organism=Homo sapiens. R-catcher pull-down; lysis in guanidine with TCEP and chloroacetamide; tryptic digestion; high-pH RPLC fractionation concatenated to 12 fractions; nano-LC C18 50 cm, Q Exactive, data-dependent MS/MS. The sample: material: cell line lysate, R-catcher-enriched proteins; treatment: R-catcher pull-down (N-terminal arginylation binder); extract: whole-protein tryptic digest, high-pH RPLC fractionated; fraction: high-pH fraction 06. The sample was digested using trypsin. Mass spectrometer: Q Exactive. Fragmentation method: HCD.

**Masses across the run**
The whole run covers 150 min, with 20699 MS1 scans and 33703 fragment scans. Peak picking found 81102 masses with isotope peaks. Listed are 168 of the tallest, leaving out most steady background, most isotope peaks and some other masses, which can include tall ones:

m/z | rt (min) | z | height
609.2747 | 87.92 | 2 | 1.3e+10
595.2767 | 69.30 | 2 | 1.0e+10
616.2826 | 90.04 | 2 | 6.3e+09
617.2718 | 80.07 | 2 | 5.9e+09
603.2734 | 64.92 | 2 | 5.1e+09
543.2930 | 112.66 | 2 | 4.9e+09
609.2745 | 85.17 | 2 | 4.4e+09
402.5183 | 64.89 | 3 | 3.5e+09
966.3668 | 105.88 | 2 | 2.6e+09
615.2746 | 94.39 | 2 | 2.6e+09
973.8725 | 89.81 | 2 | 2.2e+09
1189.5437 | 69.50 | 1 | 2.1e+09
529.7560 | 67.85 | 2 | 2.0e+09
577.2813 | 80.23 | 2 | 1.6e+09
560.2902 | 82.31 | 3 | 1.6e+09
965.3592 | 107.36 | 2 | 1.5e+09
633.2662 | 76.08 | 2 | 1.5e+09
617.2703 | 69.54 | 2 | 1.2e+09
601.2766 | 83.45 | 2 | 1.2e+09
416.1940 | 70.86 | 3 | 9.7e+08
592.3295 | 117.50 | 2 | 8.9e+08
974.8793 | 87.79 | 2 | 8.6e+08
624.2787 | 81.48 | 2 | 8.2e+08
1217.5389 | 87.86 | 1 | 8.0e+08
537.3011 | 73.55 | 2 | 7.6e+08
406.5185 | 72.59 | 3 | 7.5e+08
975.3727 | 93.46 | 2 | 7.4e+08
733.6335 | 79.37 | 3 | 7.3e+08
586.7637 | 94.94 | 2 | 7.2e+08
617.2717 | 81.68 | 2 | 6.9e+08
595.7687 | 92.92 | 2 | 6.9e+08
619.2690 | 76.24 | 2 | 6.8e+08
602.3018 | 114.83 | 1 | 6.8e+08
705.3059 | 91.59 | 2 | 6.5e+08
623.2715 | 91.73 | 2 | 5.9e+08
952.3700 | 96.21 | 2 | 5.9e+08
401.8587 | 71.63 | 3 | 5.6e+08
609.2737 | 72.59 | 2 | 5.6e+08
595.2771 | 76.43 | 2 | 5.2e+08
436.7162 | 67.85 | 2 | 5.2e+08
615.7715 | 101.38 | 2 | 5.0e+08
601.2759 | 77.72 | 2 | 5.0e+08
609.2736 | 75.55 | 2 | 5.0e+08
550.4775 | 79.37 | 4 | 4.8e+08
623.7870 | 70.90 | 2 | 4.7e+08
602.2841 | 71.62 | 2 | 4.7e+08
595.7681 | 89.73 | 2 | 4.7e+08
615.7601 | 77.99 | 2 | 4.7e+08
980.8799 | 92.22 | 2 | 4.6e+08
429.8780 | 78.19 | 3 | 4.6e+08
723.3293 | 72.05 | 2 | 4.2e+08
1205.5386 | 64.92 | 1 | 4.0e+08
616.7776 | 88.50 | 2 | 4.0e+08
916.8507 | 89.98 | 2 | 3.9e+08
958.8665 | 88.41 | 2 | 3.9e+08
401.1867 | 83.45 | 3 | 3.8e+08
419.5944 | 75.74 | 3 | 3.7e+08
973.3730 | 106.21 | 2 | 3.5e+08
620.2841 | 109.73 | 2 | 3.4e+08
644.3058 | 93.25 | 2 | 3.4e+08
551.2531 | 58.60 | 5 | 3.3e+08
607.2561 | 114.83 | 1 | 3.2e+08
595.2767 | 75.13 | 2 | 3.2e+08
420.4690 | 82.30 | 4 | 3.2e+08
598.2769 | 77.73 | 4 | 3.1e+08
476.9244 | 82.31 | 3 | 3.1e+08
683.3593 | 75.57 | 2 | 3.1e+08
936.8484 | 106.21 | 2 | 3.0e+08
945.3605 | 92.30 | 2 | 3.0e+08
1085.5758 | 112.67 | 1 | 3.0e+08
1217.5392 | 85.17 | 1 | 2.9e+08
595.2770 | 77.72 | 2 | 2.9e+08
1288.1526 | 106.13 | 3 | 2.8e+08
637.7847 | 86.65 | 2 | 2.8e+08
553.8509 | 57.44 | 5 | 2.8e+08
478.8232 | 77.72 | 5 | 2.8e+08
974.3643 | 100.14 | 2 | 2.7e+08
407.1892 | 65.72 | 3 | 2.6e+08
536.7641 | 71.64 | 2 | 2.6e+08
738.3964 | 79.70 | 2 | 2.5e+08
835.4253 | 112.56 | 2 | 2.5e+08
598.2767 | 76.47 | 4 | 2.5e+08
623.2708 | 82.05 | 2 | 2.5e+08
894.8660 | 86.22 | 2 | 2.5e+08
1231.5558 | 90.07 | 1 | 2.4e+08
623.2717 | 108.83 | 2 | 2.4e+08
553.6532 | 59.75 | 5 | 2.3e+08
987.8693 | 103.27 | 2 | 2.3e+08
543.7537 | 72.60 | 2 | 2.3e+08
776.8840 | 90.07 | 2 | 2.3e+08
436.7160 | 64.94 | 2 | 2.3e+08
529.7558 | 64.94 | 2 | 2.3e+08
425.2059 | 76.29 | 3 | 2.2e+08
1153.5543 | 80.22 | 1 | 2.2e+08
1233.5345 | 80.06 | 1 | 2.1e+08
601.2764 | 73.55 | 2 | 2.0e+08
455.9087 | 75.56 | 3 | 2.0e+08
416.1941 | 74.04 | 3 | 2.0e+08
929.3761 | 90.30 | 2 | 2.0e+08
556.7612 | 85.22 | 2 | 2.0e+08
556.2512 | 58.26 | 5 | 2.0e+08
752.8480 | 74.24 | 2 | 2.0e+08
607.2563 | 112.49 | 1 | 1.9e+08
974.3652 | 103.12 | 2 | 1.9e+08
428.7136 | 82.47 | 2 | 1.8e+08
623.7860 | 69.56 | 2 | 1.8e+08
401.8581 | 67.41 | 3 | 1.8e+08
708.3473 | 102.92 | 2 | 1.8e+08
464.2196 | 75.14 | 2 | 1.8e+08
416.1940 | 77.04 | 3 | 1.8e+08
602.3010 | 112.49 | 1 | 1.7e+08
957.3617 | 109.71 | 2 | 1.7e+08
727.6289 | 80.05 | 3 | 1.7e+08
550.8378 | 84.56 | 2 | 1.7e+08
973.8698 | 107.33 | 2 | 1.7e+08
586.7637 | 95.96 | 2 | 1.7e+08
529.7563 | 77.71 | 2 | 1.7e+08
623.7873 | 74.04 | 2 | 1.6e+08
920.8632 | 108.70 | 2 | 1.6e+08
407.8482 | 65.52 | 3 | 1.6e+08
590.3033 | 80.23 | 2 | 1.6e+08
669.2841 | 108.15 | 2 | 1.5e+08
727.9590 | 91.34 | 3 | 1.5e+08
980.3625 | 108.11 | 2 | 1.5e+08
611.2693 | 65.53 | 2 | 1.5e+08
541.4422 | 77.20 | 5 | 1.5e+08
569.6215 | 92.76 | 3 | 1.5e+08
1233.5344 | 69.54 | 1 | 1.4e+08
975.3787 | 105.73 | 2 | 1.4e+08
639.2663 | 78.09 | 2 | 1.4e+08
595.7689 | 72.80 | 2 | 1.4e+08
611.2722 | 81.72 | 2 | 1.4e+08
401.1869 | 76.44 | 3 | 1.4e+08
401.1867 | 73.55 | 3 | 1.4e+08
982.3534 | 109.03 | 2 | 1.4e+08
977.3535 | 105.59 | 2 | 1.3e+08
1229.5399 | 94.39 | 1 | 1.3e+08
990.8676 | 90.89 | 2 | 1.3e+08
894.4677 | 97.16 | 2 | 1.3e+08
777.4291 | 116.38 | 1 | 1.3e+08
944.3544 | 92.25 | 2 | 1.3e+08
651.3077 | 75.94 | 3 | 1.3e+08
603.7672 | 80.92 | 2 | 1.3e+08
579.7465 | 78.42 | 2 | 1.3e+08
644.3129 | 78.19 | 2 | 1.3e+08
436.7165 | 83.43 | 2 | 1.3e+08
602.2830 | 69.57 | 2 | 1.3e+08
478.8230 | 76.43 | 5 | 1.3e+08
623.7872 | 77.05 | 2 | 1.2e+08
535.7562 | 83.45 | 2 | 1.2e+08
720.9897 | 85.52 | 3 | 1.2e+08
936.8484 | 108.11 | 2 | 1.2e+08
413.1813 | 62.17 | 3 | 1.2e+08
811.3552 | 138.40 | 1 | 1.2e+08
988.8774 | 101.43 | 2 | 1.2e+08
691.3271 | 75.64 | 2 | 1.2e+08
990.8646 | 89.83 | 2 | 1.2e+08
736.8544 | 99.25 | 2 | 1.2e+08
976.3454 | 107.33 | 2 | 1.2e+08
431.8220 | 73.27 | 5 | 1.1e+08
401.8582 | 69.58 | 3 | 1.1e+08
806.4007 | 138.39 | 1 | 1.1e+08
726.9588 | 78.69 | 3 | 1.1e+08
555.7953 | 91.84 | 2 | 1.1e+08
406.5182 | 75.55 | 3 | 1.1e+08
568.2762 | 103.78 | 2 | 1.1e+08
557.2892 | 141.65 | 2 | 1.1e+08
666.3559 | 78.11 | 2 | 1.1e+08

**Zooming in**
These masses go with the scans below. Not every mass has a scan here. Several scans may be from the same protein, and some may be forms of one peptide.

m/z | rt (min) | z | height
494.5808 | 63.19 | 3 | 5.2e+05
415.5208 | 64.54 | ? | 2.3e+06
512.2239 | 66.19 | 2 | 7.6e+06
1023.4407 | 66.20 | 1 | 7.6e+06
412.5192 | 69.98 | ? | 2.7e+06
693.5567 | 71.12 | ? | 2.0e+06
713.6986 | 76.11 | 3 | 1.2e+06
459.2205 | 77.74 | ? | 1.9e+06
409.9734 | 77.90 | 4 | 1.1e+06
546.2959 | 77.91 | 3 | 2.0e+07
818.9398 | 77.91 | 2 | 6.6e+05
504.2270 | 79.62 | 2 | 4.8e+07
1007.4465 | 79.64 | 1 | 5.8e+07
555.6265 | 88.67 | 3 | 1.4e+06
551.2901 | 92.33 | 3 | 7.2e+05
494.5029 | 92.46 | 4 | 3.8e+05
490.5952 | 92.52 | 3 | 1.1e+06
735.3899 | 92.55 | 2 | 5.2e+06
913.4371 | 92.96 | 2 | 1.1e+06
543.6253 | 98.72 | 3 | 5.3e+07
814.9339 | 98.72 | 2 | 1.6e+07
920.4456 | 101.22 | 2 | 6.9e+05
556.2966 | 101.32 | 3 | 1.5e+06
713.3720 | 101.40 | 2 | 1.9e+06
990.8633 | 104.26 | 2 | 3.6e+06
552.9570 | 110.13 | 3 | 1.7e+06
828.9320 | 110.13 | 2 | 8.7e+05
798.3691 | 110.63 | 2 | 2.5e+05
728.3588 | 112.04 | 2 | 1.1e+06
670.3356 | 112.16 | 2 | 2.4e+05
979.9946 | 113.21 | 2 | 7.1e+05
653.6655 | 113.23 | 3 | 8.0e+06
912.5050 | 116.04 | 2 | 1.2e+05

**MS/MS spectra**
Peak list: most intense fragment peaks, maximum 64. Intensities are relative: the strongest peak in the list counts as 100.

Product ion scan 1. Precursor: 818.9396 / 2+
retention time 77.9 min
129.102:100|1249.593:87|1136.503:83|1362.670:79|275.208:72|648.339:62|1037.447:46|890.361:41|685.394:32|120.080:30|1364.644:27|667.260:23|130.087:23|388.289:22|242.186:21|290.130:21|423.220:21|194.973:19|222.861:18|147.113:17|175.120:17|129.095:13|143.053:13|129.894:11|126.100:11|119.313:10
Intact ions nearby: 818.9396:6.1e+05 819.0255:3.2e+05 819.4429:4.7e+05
Matched peaks:
y1 +K: 147.113
y2 +K: 275.208
y3 +I: 388.289
b7: 890.361
b8 +F: 1037.447
b9 +V: 1136.503
b10 +L: 1249.593
b11 +I: 1362.670
y1-H2O: 129.102
y1-NH3: 130.087
internal IK: 242.186
imm(F): 120.080
What it could be:
1. RTEMENEFVLIKK (99%)
From: Keratin, type II cytoskeletal 8 (KRT8, P05787) (or a close relative)

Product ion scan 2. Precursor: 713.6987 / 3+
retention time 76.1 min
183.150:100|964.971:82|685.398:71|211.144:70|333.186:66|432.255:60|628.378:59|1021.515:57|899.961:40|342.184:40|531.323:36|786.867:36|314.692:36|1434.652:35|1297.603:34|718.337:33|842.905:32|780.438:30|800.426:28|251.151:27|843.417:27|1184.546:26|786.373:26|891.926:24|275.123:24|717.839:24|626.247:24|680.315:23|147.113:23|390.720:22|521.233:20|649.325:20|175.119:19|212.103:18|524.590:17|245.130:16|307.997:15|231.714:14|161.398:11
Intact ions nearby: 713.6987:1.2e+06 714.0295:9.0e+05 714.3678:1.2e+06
Matched peaks:
y1 +K: 147.113
y7: 780.438
y7²⁺: 390.720
y10 +DEC(+57.02): 1184.546
y11 +L: 1297.603
y11²⁺: 649.325
y12 +H: 1434.652
y12²⁺: 717.839
y13²⁺ +H: 786.373
y14²⁺ +I: 842.905
y16²⁺ +MI: 964.971
y17²⁺ +L: 1021.515
b2 +PL: 211.144
b3 +M: 342.184
y6-H2O²⁺: 333.186
a2: 183.150
internal LM: 245.130
internal IH: 251.151
internal HH: 275.123
y12²⁺ iso1: 718.337
What it could be:
1. PLMIIHHLDEC(+57.02)PHSQALK (99%)
From: Anterior gradient protein 2 homolog (AGR2, O95994)

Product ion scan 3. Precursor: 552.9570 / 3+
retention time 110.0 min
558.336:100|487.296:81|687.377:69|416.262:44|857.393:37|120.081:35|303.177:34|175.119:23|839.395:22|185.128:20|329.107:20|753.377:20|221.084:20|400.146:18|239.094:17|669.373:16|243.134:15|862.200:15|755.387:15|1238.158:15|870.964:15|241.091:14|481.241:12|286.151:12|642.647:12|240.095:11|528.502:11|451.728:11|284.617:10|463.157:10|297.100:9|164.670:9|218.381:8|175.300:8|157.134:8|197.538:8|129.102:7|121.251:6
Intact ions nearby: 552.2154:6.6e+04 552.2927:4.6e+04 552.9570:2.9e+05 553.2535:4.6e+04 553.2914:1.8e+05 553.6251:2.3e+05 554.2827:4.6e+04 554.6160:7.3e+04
Matched peaks:
y1 +R: 175.119
y2 +Q: 303.177
y3 +L: 416.262
y4 +A: 487.296
y5 +A: 558.336
y6 +E: 687.377
b3 +(+27.99)-DAN: 329.107
b4 +A: 400.146
b8: 857.393
y2-NH3: 286.151
y6-H2O: 669.373
b8-H2O: 839.395
internal AL-CO: 157.134
internal AL: 185.128
internal EL: 243.134
What it could be:
1. (+27.99)-DANAKLSELEAALQR (90%)
From: Keratin, type II cytoskeletal 8 (KRT8, P05787) (or a close relative)

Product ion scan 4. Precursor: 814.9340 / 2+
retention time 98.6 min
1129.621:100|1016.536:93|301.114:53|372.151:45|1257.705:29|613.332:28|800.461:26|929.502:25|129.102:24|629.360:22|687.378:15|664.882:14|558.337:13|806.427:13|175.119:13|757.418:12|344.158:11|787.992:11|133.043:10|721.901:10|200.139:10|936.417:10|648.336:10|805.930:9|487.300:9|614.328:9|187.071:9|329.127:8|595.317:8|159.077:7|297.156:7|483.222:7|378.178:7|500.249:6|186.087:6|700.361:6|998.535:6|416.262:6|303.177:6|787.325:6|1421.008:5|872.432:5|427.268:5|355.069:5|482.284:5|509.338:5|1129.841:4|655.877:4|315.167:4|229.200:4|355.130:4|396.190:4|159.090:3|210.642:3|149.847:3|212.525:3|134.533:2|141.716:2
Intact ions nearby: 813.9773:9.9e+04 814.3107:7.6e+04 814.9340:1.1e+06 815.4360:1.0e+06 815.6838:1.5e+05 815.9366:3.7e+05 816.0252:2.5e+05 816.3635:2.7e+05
Against scan 3, the neutral mass is about 28.00 Da lighter. Recurring here: that scan's y1, y2, y3, y4, y5 and y6. Moved by the same mass: that scan's b3 to 301.114, b4 to 372.151.
Matched peaks:
y1 +R: 175.119
y2 +Q: 303.177
y3 +L: 416.262
y4 +A: 487.300
y5 +A: 558.337
y6 +E: 687.378
y7 +L: 800.461
y8 +E: 929.502
y9 +S: 1016.536
y10 +L: 1129.621
y11 +K: 1257.705
y11²⁺: 629.360
y12²⁺ +A: 664.882
y13²⁺ +N: 721.901
y14²⁺ +A: 757.418
b2 +DA: 187.071
b3 +N: 301.114
b4 +A: 372.151
b5 +K: 500.249
b6 +L: 613.332
b7 +S: 700.361
y9-H2O: 998.535
y12-H2O²⁺: 655.877
b5-NH3: 483.222
b6-H2O: 595.317
a2: 159.077
a4: 344.158
precursor-H2O²⁺: 805.930
precursor-NH3²⁺: 806.427
internal AN: 186.087
internal AK: 200.139
internal NAKL: 427.268
What it could be:
1. DANAKLSELEAALQR (99%)
From: Keratin, type II cytoskeletal 8 (KRT8, P05787) (or a close relative)

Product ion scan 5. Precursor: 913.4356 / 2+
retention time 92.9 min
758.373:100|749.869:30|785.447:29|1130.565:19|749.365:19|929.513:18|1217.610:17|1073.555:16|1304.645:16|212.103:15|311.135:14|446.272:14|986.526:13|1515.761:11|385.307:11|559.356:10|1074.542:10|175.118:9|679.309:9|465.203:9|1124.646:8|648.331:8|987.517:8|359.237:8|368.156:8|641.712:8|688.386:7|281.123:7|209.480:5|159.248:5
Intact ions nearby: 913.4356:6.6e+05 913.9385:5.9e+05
Matched peaks:
y1 +R: 175.118
y3 +AL: 359.237
y4 +S: 446.272
y5 +L: 559.356
y7 +PE: 785.447
y9 +GS: 929.513
y10 +G: 986.526
y11 +S: 1073.555
y12 +G: 1130.565
y13 +S: 1217.610
y14 +S: 1304.645
y17²⁺ +PGG: 758.373
b4: 311.135
b6 +PG: 465.203
y17-H2O²⁺: 749.365
y17-NH3²⁺: 749.869
a3: 212.103
What it could be:
1. (-17.03)-QAGAPGGSSGSGGSPELSALR (99%)
From: Angiomotin-like protein 2 (AMOTL2, Q9Y2J4)

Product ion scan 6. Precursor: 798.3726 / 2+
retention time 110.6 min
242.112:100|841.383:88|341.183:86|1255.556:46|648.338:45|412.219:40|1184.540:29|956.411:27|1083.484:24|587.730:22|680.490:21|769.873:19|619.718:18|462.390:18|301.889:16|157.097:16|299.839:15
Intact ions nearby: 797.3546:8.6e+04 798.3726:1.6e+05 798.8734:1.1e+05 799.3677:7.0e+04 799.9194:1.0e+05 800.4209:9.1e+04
Matched peaks:
y6: 841.383
y7 +D: 956.411
y10 +ALD: 1255.556
b3 +(+27.99)-GVG: 242.112
b4 +V: 341.183
b5 +A: 412.219
a2: 157.097
What it could be:
1. (+27.99)-GVGVALDDPYENYR (40%)
2. another sequence or form (60%)
From: Calcium homeostasis endoplasmic reticulum protein (CHERP, Q8IWX8), if the peptide is right

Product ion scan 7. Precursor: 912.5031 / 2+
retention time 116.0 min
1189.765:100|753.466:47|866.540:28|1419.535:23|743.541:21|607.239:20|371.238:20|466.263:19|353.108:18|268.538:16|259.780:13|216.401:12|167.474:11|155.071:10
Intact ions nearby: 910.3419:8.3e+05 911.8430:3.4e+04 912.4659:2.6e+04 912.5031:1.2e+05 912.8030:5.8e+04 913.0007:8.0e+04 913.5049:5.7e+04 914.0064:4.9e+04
Matched peaks:
y3 +PVR: 371.238
y7: 753.466
y8 +I: 866.540
y11 +PLI: 1189.765
What it could be:
1. EDSGM(+15.99)VPLIIPVSVPVR (90%)
From: Mitotic deacetylase-associated SANT domain protein (MIDEAS, Q6PJG2)

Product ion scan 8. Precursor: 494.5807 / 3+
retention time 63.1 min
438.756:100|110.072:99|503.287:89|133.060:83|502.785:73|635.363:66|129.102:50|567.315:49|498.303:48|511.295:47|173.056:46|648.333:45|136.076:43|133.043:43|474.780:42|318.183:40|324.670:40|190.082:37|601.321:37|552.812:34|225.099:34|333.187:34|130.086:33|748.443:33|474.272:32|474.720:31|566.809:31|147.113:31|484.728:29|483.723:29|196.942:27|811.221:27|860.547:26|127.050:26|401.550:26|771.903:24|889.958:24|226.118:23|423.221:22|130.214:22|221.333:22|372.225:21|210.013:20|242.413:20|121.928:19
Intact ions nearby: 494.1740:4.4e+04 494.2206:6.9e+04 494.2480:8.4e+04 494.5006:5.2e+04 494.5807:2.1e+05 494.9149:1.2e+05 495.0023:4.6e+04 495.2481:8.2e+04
Matched peaks:
y1 +N: 133.060
y2 +G: 190.082
b4: 498.303
b5 +H: 635.363
b5²⁺: 318.183
b6 +I: 748.443
b7²⁺ +Q: 438.756
b8²⁺ +A: 474.272
b9²⁺ +G: 502.785
b10²⁺ +Q: 566.809
y2-NH3: 173.056
imm(H): 110.072
imm(C(cam)): 133.043
b9²⁺ iso1: 503.287
What it could be:
1. REIVHIQAGQC(+57.02)GN (50%)
2. REIVHLQAGQC(+57.02)GN (50%)
From: Tubulin beta-4B chain (TUBB4B, P68371) (or a close relative)

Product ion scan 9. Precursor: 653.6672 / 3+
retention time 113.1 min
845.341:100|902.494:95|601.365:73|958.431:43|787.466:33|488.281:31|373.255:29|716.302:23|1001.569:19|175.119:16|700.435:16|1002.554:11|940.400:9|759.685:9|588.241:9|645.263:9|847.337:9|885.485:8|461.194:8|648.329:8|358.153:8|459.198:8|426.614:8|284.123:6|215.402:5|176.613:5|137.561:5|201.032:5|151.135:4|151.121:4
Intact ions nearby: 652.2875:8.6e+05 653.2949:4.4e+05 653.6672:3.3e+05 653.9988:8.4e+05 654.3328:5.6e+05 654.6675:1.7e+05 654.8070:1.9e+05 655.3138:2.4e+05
Matched peaks:
y1 +R: 175.119
y3 +VV: 373.255
y4 +D: 488.281
y5 +L: 601.365
y6 +V: 700.435
y7 +S: 787.466
y8 +D: 902.494
y9 +V: 1001.569
b3 +GHY: 358.153
b4 +T: 459.198
b5 +E: 588.241
b6 +G: 645.263
b7 +A: 716.302
b8 +E: 845.341
b9 +L: 958.431
What it could be:
1. GHYTEGAELVDSVLDVVR (99%)
From: Tubulin beta-4B chain (TUBB4B, P68371) (or a close relative)

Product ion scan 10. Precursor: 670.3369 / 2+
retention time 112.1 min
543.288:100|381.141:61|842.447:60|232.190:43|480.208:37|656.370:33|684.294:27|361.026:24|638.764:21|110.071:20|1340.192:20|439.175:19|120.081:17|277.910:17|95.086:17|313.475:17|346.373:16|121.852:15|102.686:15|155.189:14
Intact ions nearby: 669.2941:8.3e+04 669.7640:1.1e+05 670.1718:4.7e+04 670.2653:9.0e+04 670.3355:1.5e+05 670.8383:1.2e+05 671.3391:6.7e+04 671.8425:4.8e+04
Matched peaks:
y5: 543.288
y6 +I: 656.370
y7 +W: 842.447
b6: 684.294
b4-H2O: 381.141
b5-H2O: 480.208
What it could be:
1. (-17.03)-QDATVWIPSPSR (90%)
From: Pleckstrin homology domain-containing family A member 6 (PLEKHA6, Q9Y2H5)

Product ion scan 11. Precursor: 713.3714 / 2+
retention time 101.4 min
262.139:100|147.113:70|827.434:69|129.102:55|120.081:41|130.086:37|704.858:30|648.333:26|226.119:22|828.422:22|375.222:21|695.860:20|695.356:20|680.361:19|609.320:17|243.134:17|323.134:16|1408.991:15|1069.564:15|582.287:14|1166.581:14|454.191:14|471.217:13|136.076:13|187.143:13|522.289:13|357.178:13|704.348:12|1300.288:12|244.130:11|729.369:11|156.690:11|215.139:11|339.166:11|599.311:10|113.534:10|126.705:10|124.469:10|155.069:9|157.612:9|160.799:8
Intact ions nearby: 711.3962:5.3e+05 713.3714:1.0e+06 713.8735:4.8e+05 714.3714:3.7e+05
Matched peaks:
y1 +K: 147.113
y2 +D: 262.139
y3 +I: 375.222
y4 +F: 522.289
y5 +S: 609.320
y6 +A: 680.361
y7 +F: 827.434
y9 +NK: 1069.564
b2 +(+27.99)-TL: 243.134
b3 +N: 357.178
b4 +N: 471.217
b5 +K: 599.311
y1-H2O: 129.102
y1-NH3: 130.086
y2-H2O: 244.130
y10-NH3: 1166.581
b3-H2O: 339.166
b4-NH3: 454.191
b5-NH3: 582.287
a2: 215.139
precursor-NH3²⁺: 704.858
imm(F): 120.081
What it could be:
1. (+27.99)-TLNNKFASFIDK (85%)
2. another sequence or form (15%)
From: Keratin, type II cytoskeletal 8 (KRT8, P05787) (or a close relative)

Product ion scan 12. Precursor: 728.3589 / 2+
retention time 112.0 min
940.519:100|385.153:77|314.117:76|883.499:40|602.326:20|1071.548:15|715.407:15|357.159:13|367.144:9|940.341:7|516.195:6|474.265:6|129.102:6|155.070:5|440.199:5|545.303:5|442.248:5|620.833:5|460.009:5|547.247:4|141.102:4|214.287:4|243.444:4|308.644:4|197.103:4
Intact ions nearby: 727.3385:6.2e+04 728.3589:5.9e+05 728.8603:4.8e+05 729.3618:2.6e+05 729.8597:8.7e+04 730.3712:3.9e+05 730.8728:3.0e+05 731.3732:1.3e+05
Matched peaks:
y4: 474.265
y5 +A: 545.303
y6 +G: 602.326
y7 +L: 715.407
y9 +PA: 883.499
y9²⁺: 442.248
y10 +G: 940.519
y11 +M: 1071.548
b3 +(+27.99)-MGP: 314.117
b4 +A: 385.153
b5 +M: 516.195
b4-H2O: 367.144
a4: 357.159
What it could be:
1. (+27.99)-MGPAMGPALGAGIER (90%)
From: Heterogeneous nuclear ribonucleoprotein M (HNRNPM, P52272)

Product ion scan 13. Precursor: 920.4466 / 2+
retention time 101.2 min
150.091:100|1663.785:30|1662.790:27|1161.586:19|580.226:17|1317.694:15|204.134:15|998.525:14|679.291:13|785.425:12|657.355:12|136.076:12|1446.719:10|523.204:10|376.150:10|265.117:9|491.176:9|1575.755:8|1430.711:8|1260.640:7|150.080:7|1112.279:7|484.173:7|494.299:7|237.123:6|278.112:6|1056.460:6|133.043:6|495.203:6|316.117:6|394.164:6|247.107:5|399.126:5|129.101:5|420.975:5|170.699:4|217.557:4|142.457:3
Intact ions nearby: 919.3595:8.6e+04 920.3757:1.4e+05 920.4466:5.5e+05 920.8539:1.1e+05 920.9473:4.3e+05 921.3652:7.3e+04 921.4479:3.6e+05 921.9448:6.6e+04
Matched peaks: no assignments
What it could be: not identified

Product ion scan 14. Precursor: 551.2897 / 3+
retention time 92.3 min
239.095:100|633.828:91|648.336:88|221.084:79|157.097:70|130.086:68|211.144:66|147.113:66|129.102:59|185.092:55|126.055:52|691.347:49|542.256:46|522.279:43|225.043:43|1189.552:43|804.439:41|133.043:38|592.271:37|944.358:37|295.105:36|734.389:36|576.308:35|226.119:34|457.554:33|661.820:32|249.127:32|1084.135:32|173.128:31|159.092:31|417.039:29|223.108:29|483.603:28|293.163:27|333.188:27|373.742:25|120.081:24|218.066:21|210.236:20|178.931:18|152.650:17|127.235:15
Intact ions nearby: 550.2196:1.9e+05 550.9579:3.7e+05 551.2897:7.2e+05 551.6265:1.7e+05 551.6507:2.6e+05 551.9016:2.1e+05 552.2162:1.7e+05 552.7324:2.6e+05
Matched peaks:
y1 +K: 147.113
y5: 592.271
y6 +V: 691.347
y7 +L: 804.439
y11²⁺: 633.828
b2 +SP: 185.092
y1-H2O: 129.102
y1-NH3: 130.086
y10-H2O²⁺: 576.308
a2: 157.097
imm(C(cam)): 133.043
What it could be:
1. SPSLPDHLLVC(+57.02)AVDK picked at isotope +1 (90%)
From: Protein GREB1 (GREB1, Q4ZG55)

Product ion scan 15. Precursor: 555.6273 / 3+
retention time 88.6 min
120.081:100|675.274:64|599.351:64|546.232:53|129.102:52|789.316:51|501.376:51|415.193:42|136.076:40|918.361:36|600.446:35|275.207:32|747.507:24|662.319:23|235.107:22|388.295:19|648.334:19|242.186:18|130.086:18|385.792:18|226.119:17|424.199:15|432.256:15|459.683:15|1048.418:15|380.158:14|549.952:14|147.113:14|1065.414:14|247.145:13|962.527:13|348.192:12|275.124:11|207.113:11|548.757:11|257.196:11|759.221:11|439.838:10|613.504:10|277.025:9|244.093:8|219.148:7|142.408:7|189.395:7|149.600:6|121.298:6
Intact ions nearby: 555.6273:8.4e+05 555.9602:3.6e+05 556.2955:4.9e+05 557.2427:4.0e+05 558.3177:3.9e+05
Compared with scan 1, this peptide measures about 28.00 Da heavier. The peaks in common include that scan's y1, y2 and y3. Shifted by that mass: that scan's b7 to 918.361.
Matched peaks:
y1 +K: 147.113
y2 +K: 275.207
y3 +I: 388.295
y4 +L: 501.376
y5 +V: 600.446
y6 +F: 747.507
b3 +(+27.99)-RTE: 415.193
b4 +M: 546.232
b5 +E: 675.274
b6 +N: 789.316
b7 +E: 918.361
b7²⁺: 459.683
y1-H2O: 129.102
y1-NH3: 130.086
y2-H2O: 257.196
precursor-NH3³⁺: 549.952
internal FV-CO: 219.148
internal IK: 242.186
internal EN: 244.093
internal FV: 247.145
imm(F): 120.081
What it could be:
1. (+27.99)-RTEMENEFVLIKK (65%)
2. RT(+27.99)EMENEFVLIKK (20%)
3. another sequence or form (15%)
From: Keratin, type II cytoskeletal 8 (KRT8, P05787) (or a close relative), if the peptide is right

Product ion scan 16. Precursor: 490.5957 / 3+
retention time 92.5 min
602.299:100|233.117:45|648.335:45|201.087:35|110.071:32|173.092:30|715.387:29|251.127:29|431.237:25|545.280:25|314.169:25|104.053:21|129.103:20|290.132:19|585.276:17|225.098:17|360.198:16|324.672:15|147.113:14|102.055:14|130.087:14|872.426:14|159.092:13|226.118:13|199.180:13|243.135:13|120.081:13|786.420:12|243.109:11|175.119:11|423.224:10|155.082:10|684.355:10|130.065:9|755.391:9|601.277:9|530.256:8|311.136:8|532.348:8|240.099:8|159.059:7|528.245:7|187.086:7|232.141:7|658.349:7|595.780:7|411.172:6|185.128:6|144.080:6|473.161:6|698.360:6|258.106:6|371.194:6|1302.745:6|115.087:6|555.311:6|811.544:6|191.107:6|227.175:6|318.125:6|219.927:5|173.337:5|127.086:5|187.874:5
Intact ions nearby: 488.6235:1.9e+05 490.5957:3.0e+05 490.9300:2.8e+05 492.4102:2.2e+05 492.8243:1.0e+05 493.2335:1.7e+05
Matched peaks:
y1 +R: 175.119
y2 +G: 232.141
y3 +Q: 360.198
y4 +A: 431.237
y5 +N: 545.280
y6 +G: 602.299
y7 +L: 715.387
y8 +A: 786.420
b2 +AE: 201.087
b3 +L: 314.169
b6 +LEQ: 684.355
b7 +A: 755.391
y5-NH3: 528.245
y6-NH3: 585.276
y7-NH3: 698.360
a2: 173.092
internal GNA: 243.109
internal LEQ: 371.194
imm(E): 102.055
What it could be:
1. AELLEQALGNAQGR (99%)
From: Angiomotin-like protein 2 (AMOTL2, Q9Y2J4)

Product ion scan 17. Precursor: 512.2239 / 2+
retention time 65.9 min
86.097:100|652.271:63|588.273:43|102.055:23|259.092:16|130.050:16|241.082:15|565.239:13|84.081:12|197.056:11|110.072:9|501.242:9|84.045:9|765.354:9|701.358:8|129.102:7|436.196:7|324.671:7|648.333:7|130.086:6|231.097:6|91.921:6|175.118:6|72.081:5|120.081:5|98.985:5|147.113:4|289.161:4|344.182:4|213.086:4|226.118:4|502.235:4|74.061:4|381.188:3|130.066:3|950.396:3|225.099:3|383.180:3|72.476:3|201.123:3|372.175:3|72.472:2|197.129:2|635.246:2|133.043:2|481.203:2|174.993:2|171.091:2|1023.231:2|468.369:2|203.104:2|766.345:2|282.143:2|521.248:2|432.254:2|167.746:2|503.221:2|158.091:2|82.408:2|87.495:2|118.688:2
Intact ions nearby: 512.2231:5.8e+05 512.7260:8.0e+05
Matched peaks:
y1 +R: 175.118
y2 +N: 289.161
y3 +M(+15.99): 436.196
y4 +E: 565.239
y5 +S: 652.271
y6 +I: 765.354
y6²⁺: 383.180
b1 +(+27.99)-T: 130.050
b2 +E: 259.092
b3 +I: 372.175
y1-NH3: 158.091
y4-CH4SO: 501.242
y5-CH4SO: 588.273
y5-NH3: 635.246
y6-CH4SO: 701.358
b2-H2O: 241.082
a1: 102.055
a2: 231.097
a3: 344.182
precursor-H2O²⁺: 503.221
internal IS: 201.123
imm(T): 74.061
imm(E-H2O): 84.045
imm(L/I): 86.097
What it could be:
1. (+27.99)-TEISEM(+15.99)NR (85%)
2. another sequence or form (15%)
From: Keratin, type II cytoskeletal 8 (KRT8, P05787) (or a close relative)

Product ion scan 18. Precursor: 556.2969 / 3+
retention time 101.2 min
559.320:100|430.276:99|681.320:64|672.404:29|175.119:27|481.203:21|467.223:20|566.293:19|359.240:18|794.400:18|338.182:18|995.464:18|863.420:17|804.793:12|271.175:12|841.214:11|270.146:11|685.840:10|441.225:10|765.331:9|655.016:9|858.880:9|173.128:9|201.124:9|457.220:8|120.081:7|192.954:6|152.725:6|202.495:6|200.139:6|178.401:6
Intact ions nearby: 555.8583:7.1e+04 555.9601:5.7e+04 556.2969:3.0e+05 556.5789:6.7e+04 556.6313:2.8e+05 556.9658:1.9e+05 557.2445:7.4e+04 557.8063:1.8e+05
Matched peaks:
y1 +R: 175.119
y3 +AL: 359.240
y4 +A: 430.276
y5 +E: 559.320
y6 +L: 672.404
b2 +SI: 201.124
b3 +H: 338.182
b4 +E: 467.223
b5 +V: 566.293
b6 +D: 681.320
b7 +I: 794.400
b8²⁺ +S: 441.225
y2-NH3: 271.175
b8-H2O: 863.420
a2: 173.128
internal HEVD: 481.203
What it could be:
1. SIHEVDISNLEAALR (99%)
From: Pleckstrin homology domain-containing family A member 6 (PLEKHA6, Q9Y2H5)

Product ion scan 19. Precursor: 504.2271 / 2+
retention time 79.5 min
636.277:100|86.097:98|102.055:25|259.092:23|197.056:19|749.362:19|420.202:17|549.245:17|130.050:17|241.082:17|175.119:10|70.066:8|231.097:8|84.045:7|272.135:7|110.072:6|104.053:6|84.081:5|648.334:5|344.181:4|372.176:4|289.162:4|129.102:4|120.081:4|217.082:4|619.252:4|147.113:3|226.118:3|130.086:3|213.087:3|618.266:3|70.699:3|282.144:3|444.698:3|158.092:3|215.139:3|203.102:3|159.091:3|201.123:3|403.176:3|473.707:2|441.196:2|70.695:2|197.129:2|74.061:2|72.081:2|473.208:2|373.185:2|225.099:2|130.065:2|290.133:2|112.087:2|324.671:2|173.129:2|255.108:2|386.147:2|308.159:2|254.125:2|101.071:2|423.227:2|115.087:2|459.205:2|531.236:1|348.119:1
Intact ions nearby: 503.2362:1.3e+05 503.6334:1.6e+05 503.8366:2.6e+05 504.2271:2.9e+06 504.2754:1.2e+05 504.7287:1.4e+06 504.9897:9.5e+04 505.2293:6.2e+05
Compared with scan 17, this peptide measures about 15.99 Da lighter. The peaks in common include that scan's b1, b2, b3, y1 and y2. Moved by the same mass: that scan's y3 to 420.202, y4 to 549.245, y5 to 636.277, y6 to 749.362.
Matched peaks:
y1 +R: 175.119
y2 +N: 289.162
y3 +M: 420.202
y4 +E: 549.245
y5 +S: 636.277
y6 +I: 749.362
b1 +(+27.99)-T: 130.050
b2 +E: 259.092
b3 +I: 372.176
b4 +S: 459.205
y1-NH3: 158.092
y2-NH3: 272.135
y3-NH3: 403.176
y4-H2O: 531.236
y5-H2O: 618.266
y5-NH3: 619.252
b2-H2O: 241.082
b4-H2O: 441.196
a1: 102.055
a2: 231.097
a3: 344.181
internal IS-CO: 173.129
internal IS: 201.123
internal SE: 217.082
imm(T): 74.061
imm(E-H2O): 84.045
imm(L/I): 86.097
imm(M): 104.053
imm(R-NH3): 112.087
What it could be:
1. (+27.99)-TEISEMNR (90%)
From: Keratin, type II cytoskeletal 8 (KRT8, P05787) (or a close relative)

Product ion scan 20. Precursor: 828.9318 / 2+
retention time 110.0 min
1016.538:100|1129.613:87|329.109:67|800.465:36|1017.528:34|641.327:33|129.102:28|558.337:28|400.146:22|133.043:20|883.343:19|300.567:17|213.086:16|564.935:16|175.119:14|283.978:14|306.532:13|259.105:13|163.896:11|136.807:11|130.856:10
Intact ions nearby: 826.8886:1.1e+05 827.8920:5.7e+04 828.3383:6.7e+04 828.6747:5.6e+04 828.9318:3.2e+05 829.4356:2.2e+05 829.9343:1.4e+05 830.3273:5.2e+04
Same neutral mass as scan 3, in a different charge state and at about the same time. Recurring here: scan 3's b3, b4, y1 and y5.
Matched peaks:
y1 +R: 175.119
y5: 558.337
y7 +LE: 800.465
y9 +SE: 1016.538
y10 +L: 1129.613
b3 +(+27.99)-DAN: 329.109
b4 +A: 400.146
b6 +KL: 641.327
What it could be:
1. (+27.99)-DANAKLSELEAALQR (90%)
From: Keratin, type II cytoskeletal 8 (KRT8, P05787) (or a close relative)

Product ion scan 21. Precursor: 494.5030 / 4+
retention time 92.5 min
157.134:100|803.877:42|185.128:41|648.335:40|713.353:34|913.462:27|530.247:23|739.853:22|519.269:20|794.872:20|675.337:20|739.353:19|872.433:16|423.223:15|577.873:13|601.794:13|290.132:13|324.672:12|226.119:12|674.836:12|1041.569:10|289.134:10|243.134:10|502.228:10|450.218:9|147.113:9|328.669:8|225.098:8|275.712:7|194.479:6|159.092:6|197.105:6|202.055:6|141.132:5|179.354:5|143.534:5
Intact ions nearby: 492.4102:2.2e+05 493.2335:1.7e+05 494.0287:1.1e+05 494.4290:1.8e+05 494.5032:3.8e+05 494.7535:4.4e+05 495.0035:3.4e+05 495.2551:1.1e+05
Matched peaks:
y4: 519.269
y5²⁺ +H: 328.669
y6 +G: 713.353
y8 +SL: 913.462
y9 +K: 1041.569
y11²⁺ +FC(+57.02): 674.836
y11³⁺: 450.218
y12²⁺ +E: 739.353
y13²⁺ +E: 803.877
b2 +AL: 185.128
y13-H2O²⁺: 794.872
a2: 157.134
internal IE: 243.134
internal C(+57.02)K: 289.134
y12²⁺ iso1: 739.853
What it could be:
1. ALAIEEFC(+57.02)KSLGHAC(+57.02)IR (99%)
From: Palmitoyl-protein thioesterase ABHD10, mitochondrial (ABHD10, Q9NUJ1)

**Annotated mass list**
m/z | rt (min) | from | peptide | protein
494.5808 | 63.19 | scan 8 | REIVHIQAGQC(+57.02)GN (I or L uncertain) | TUBB4B (or a close relative)
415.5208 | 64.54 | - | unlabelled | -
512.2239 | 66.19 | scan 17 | (+27.99)-TEISEM(+15.99)NR | KRT8 (or a close relative)
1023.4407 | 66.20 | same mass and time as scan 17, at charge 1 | (+27.99)-TEISEM(+15.99)NR | KRT8 (or a close relative)
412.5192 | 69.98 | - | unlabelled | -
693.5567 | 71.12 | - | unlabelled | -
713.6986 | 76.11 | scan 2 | PLMIIHHLDEC(+57.02)PHSQALK | AGR2
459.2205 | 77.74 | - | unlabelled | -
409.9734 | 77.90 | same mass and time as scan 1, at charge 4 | RTEMENEFVLIKK | KRT8 (or a close relative)
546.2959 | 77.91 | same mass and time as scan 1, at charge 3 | RTEMENEFVLIKK | KRT8 (or a close relative)
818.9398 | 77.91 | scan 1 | RTEMENEFVLIKK | KRT8 (or a close relative)
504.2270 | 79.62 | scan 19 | (+27.99)-TEISEMNR | KRT8 (or a close relative)
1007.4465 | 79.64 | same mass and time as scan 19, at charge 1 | (+27.99)-TEISEMNR | KRT8 (or a close relative)
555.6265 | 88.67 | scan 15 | (+27.99)-RTEMENEFVLIKK (uncertain) | KRT8 (or a close relative), if the peptide is right
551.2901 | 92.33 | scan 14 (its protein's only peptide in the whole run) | SPSLPDHLLVC(+57.02)AVDK picked at isotope +1 | GREB1 (rests on one peptide)
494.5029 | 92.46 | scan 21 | ALAIEEFC(+57.02)KSLGHAC(+57.02)IR | ABHD10
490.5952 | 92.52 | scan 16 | AELLEQALGNAQGR | AMOTL2
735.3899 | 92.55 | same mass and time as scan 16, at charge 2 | AELLEQALGNAQGR | AMOTL2
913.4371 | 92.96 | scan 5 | (-17.03)-QAGAPGGSSGSGGSPELSALR | AMOTL2
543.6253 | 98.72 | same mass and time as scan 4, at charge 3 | DANAKLSELEAALQR | KRT8 (or a close relative)
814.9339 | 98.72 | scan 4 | DANAKLSELEAALQR | KRT8 (or a close relative)
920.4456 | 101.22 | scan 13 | unlabelled | -
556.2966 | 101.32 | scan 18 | SIHEVDISNLEAALR | PLEKHA6
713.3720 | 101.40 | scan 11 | (+27.99)-TLNNKFASFIDK | KRT8 (or a close relative)
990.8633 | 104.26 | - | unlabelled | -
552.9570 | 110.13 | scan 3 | (+27.99)-DANAKLSELEAALQR | KRT8 (or a close relative)
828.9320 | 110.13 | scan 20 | (+27.99)-DANAKLSELEAALQR | KRT8 (or a close relative)
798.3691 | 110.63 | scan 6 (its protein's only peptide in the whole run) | (+27.99)-GVGVALDDPYENYR (only a guess) | CHERP, if the peptide is right (rests on one peptide)
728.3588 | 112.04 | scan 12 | (+27.99)-MGPAMGPALGAGIER | HNRNPM
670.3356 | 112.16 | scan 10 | (-17.03)-QDATVWIPSPSR | PLEKHA6
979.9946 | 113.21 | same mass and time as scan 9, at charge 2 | GHYTEGAELVDSVLDVVR | TUBB4B (or a close relative)
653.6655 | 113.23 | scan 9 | GHYTEGAELVDSVLDVVR | TUBB4B (or a close relative)
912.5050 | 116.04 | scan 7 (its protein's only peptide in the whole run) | EDSGM(+15.99)VPLIIPVSVPVR | MIDEAS (rests on one peptide)

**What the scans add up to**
- Scans 1, 3, 4, 11, 17, 19 and 20: 4 peptides of Keratin, type II cytoskeletal 8 (KRT8, P05787). These scans cover residues 97-108, 186-198, 305-312 and 348-362 of its 483 residues. 1 of the peptides could also come from a close relative. Scan 15 may belong here too.
- Scans 5 and 16: 2 peptides of Angiomotin-like protein 2 (AMOTL2, Q9Y2J4). These scans cover residues 455-468 and 527-547 of its 779 residues.
- Scans 8 and 9: 2 peptides of Tubulin beta-4B chain (TUBB4B, P68371). These scans cover residues 2-14 and 104-121 of its 445 residues. Each could also come from a close relative.
- Scans 10 and 18: 2 peptides of Pleckstrin homology domain-containing family A member 6 (PLEKHA6, Q9Y2H5). These scans cover residues 418-429 and 867-881 of its 1048 residues.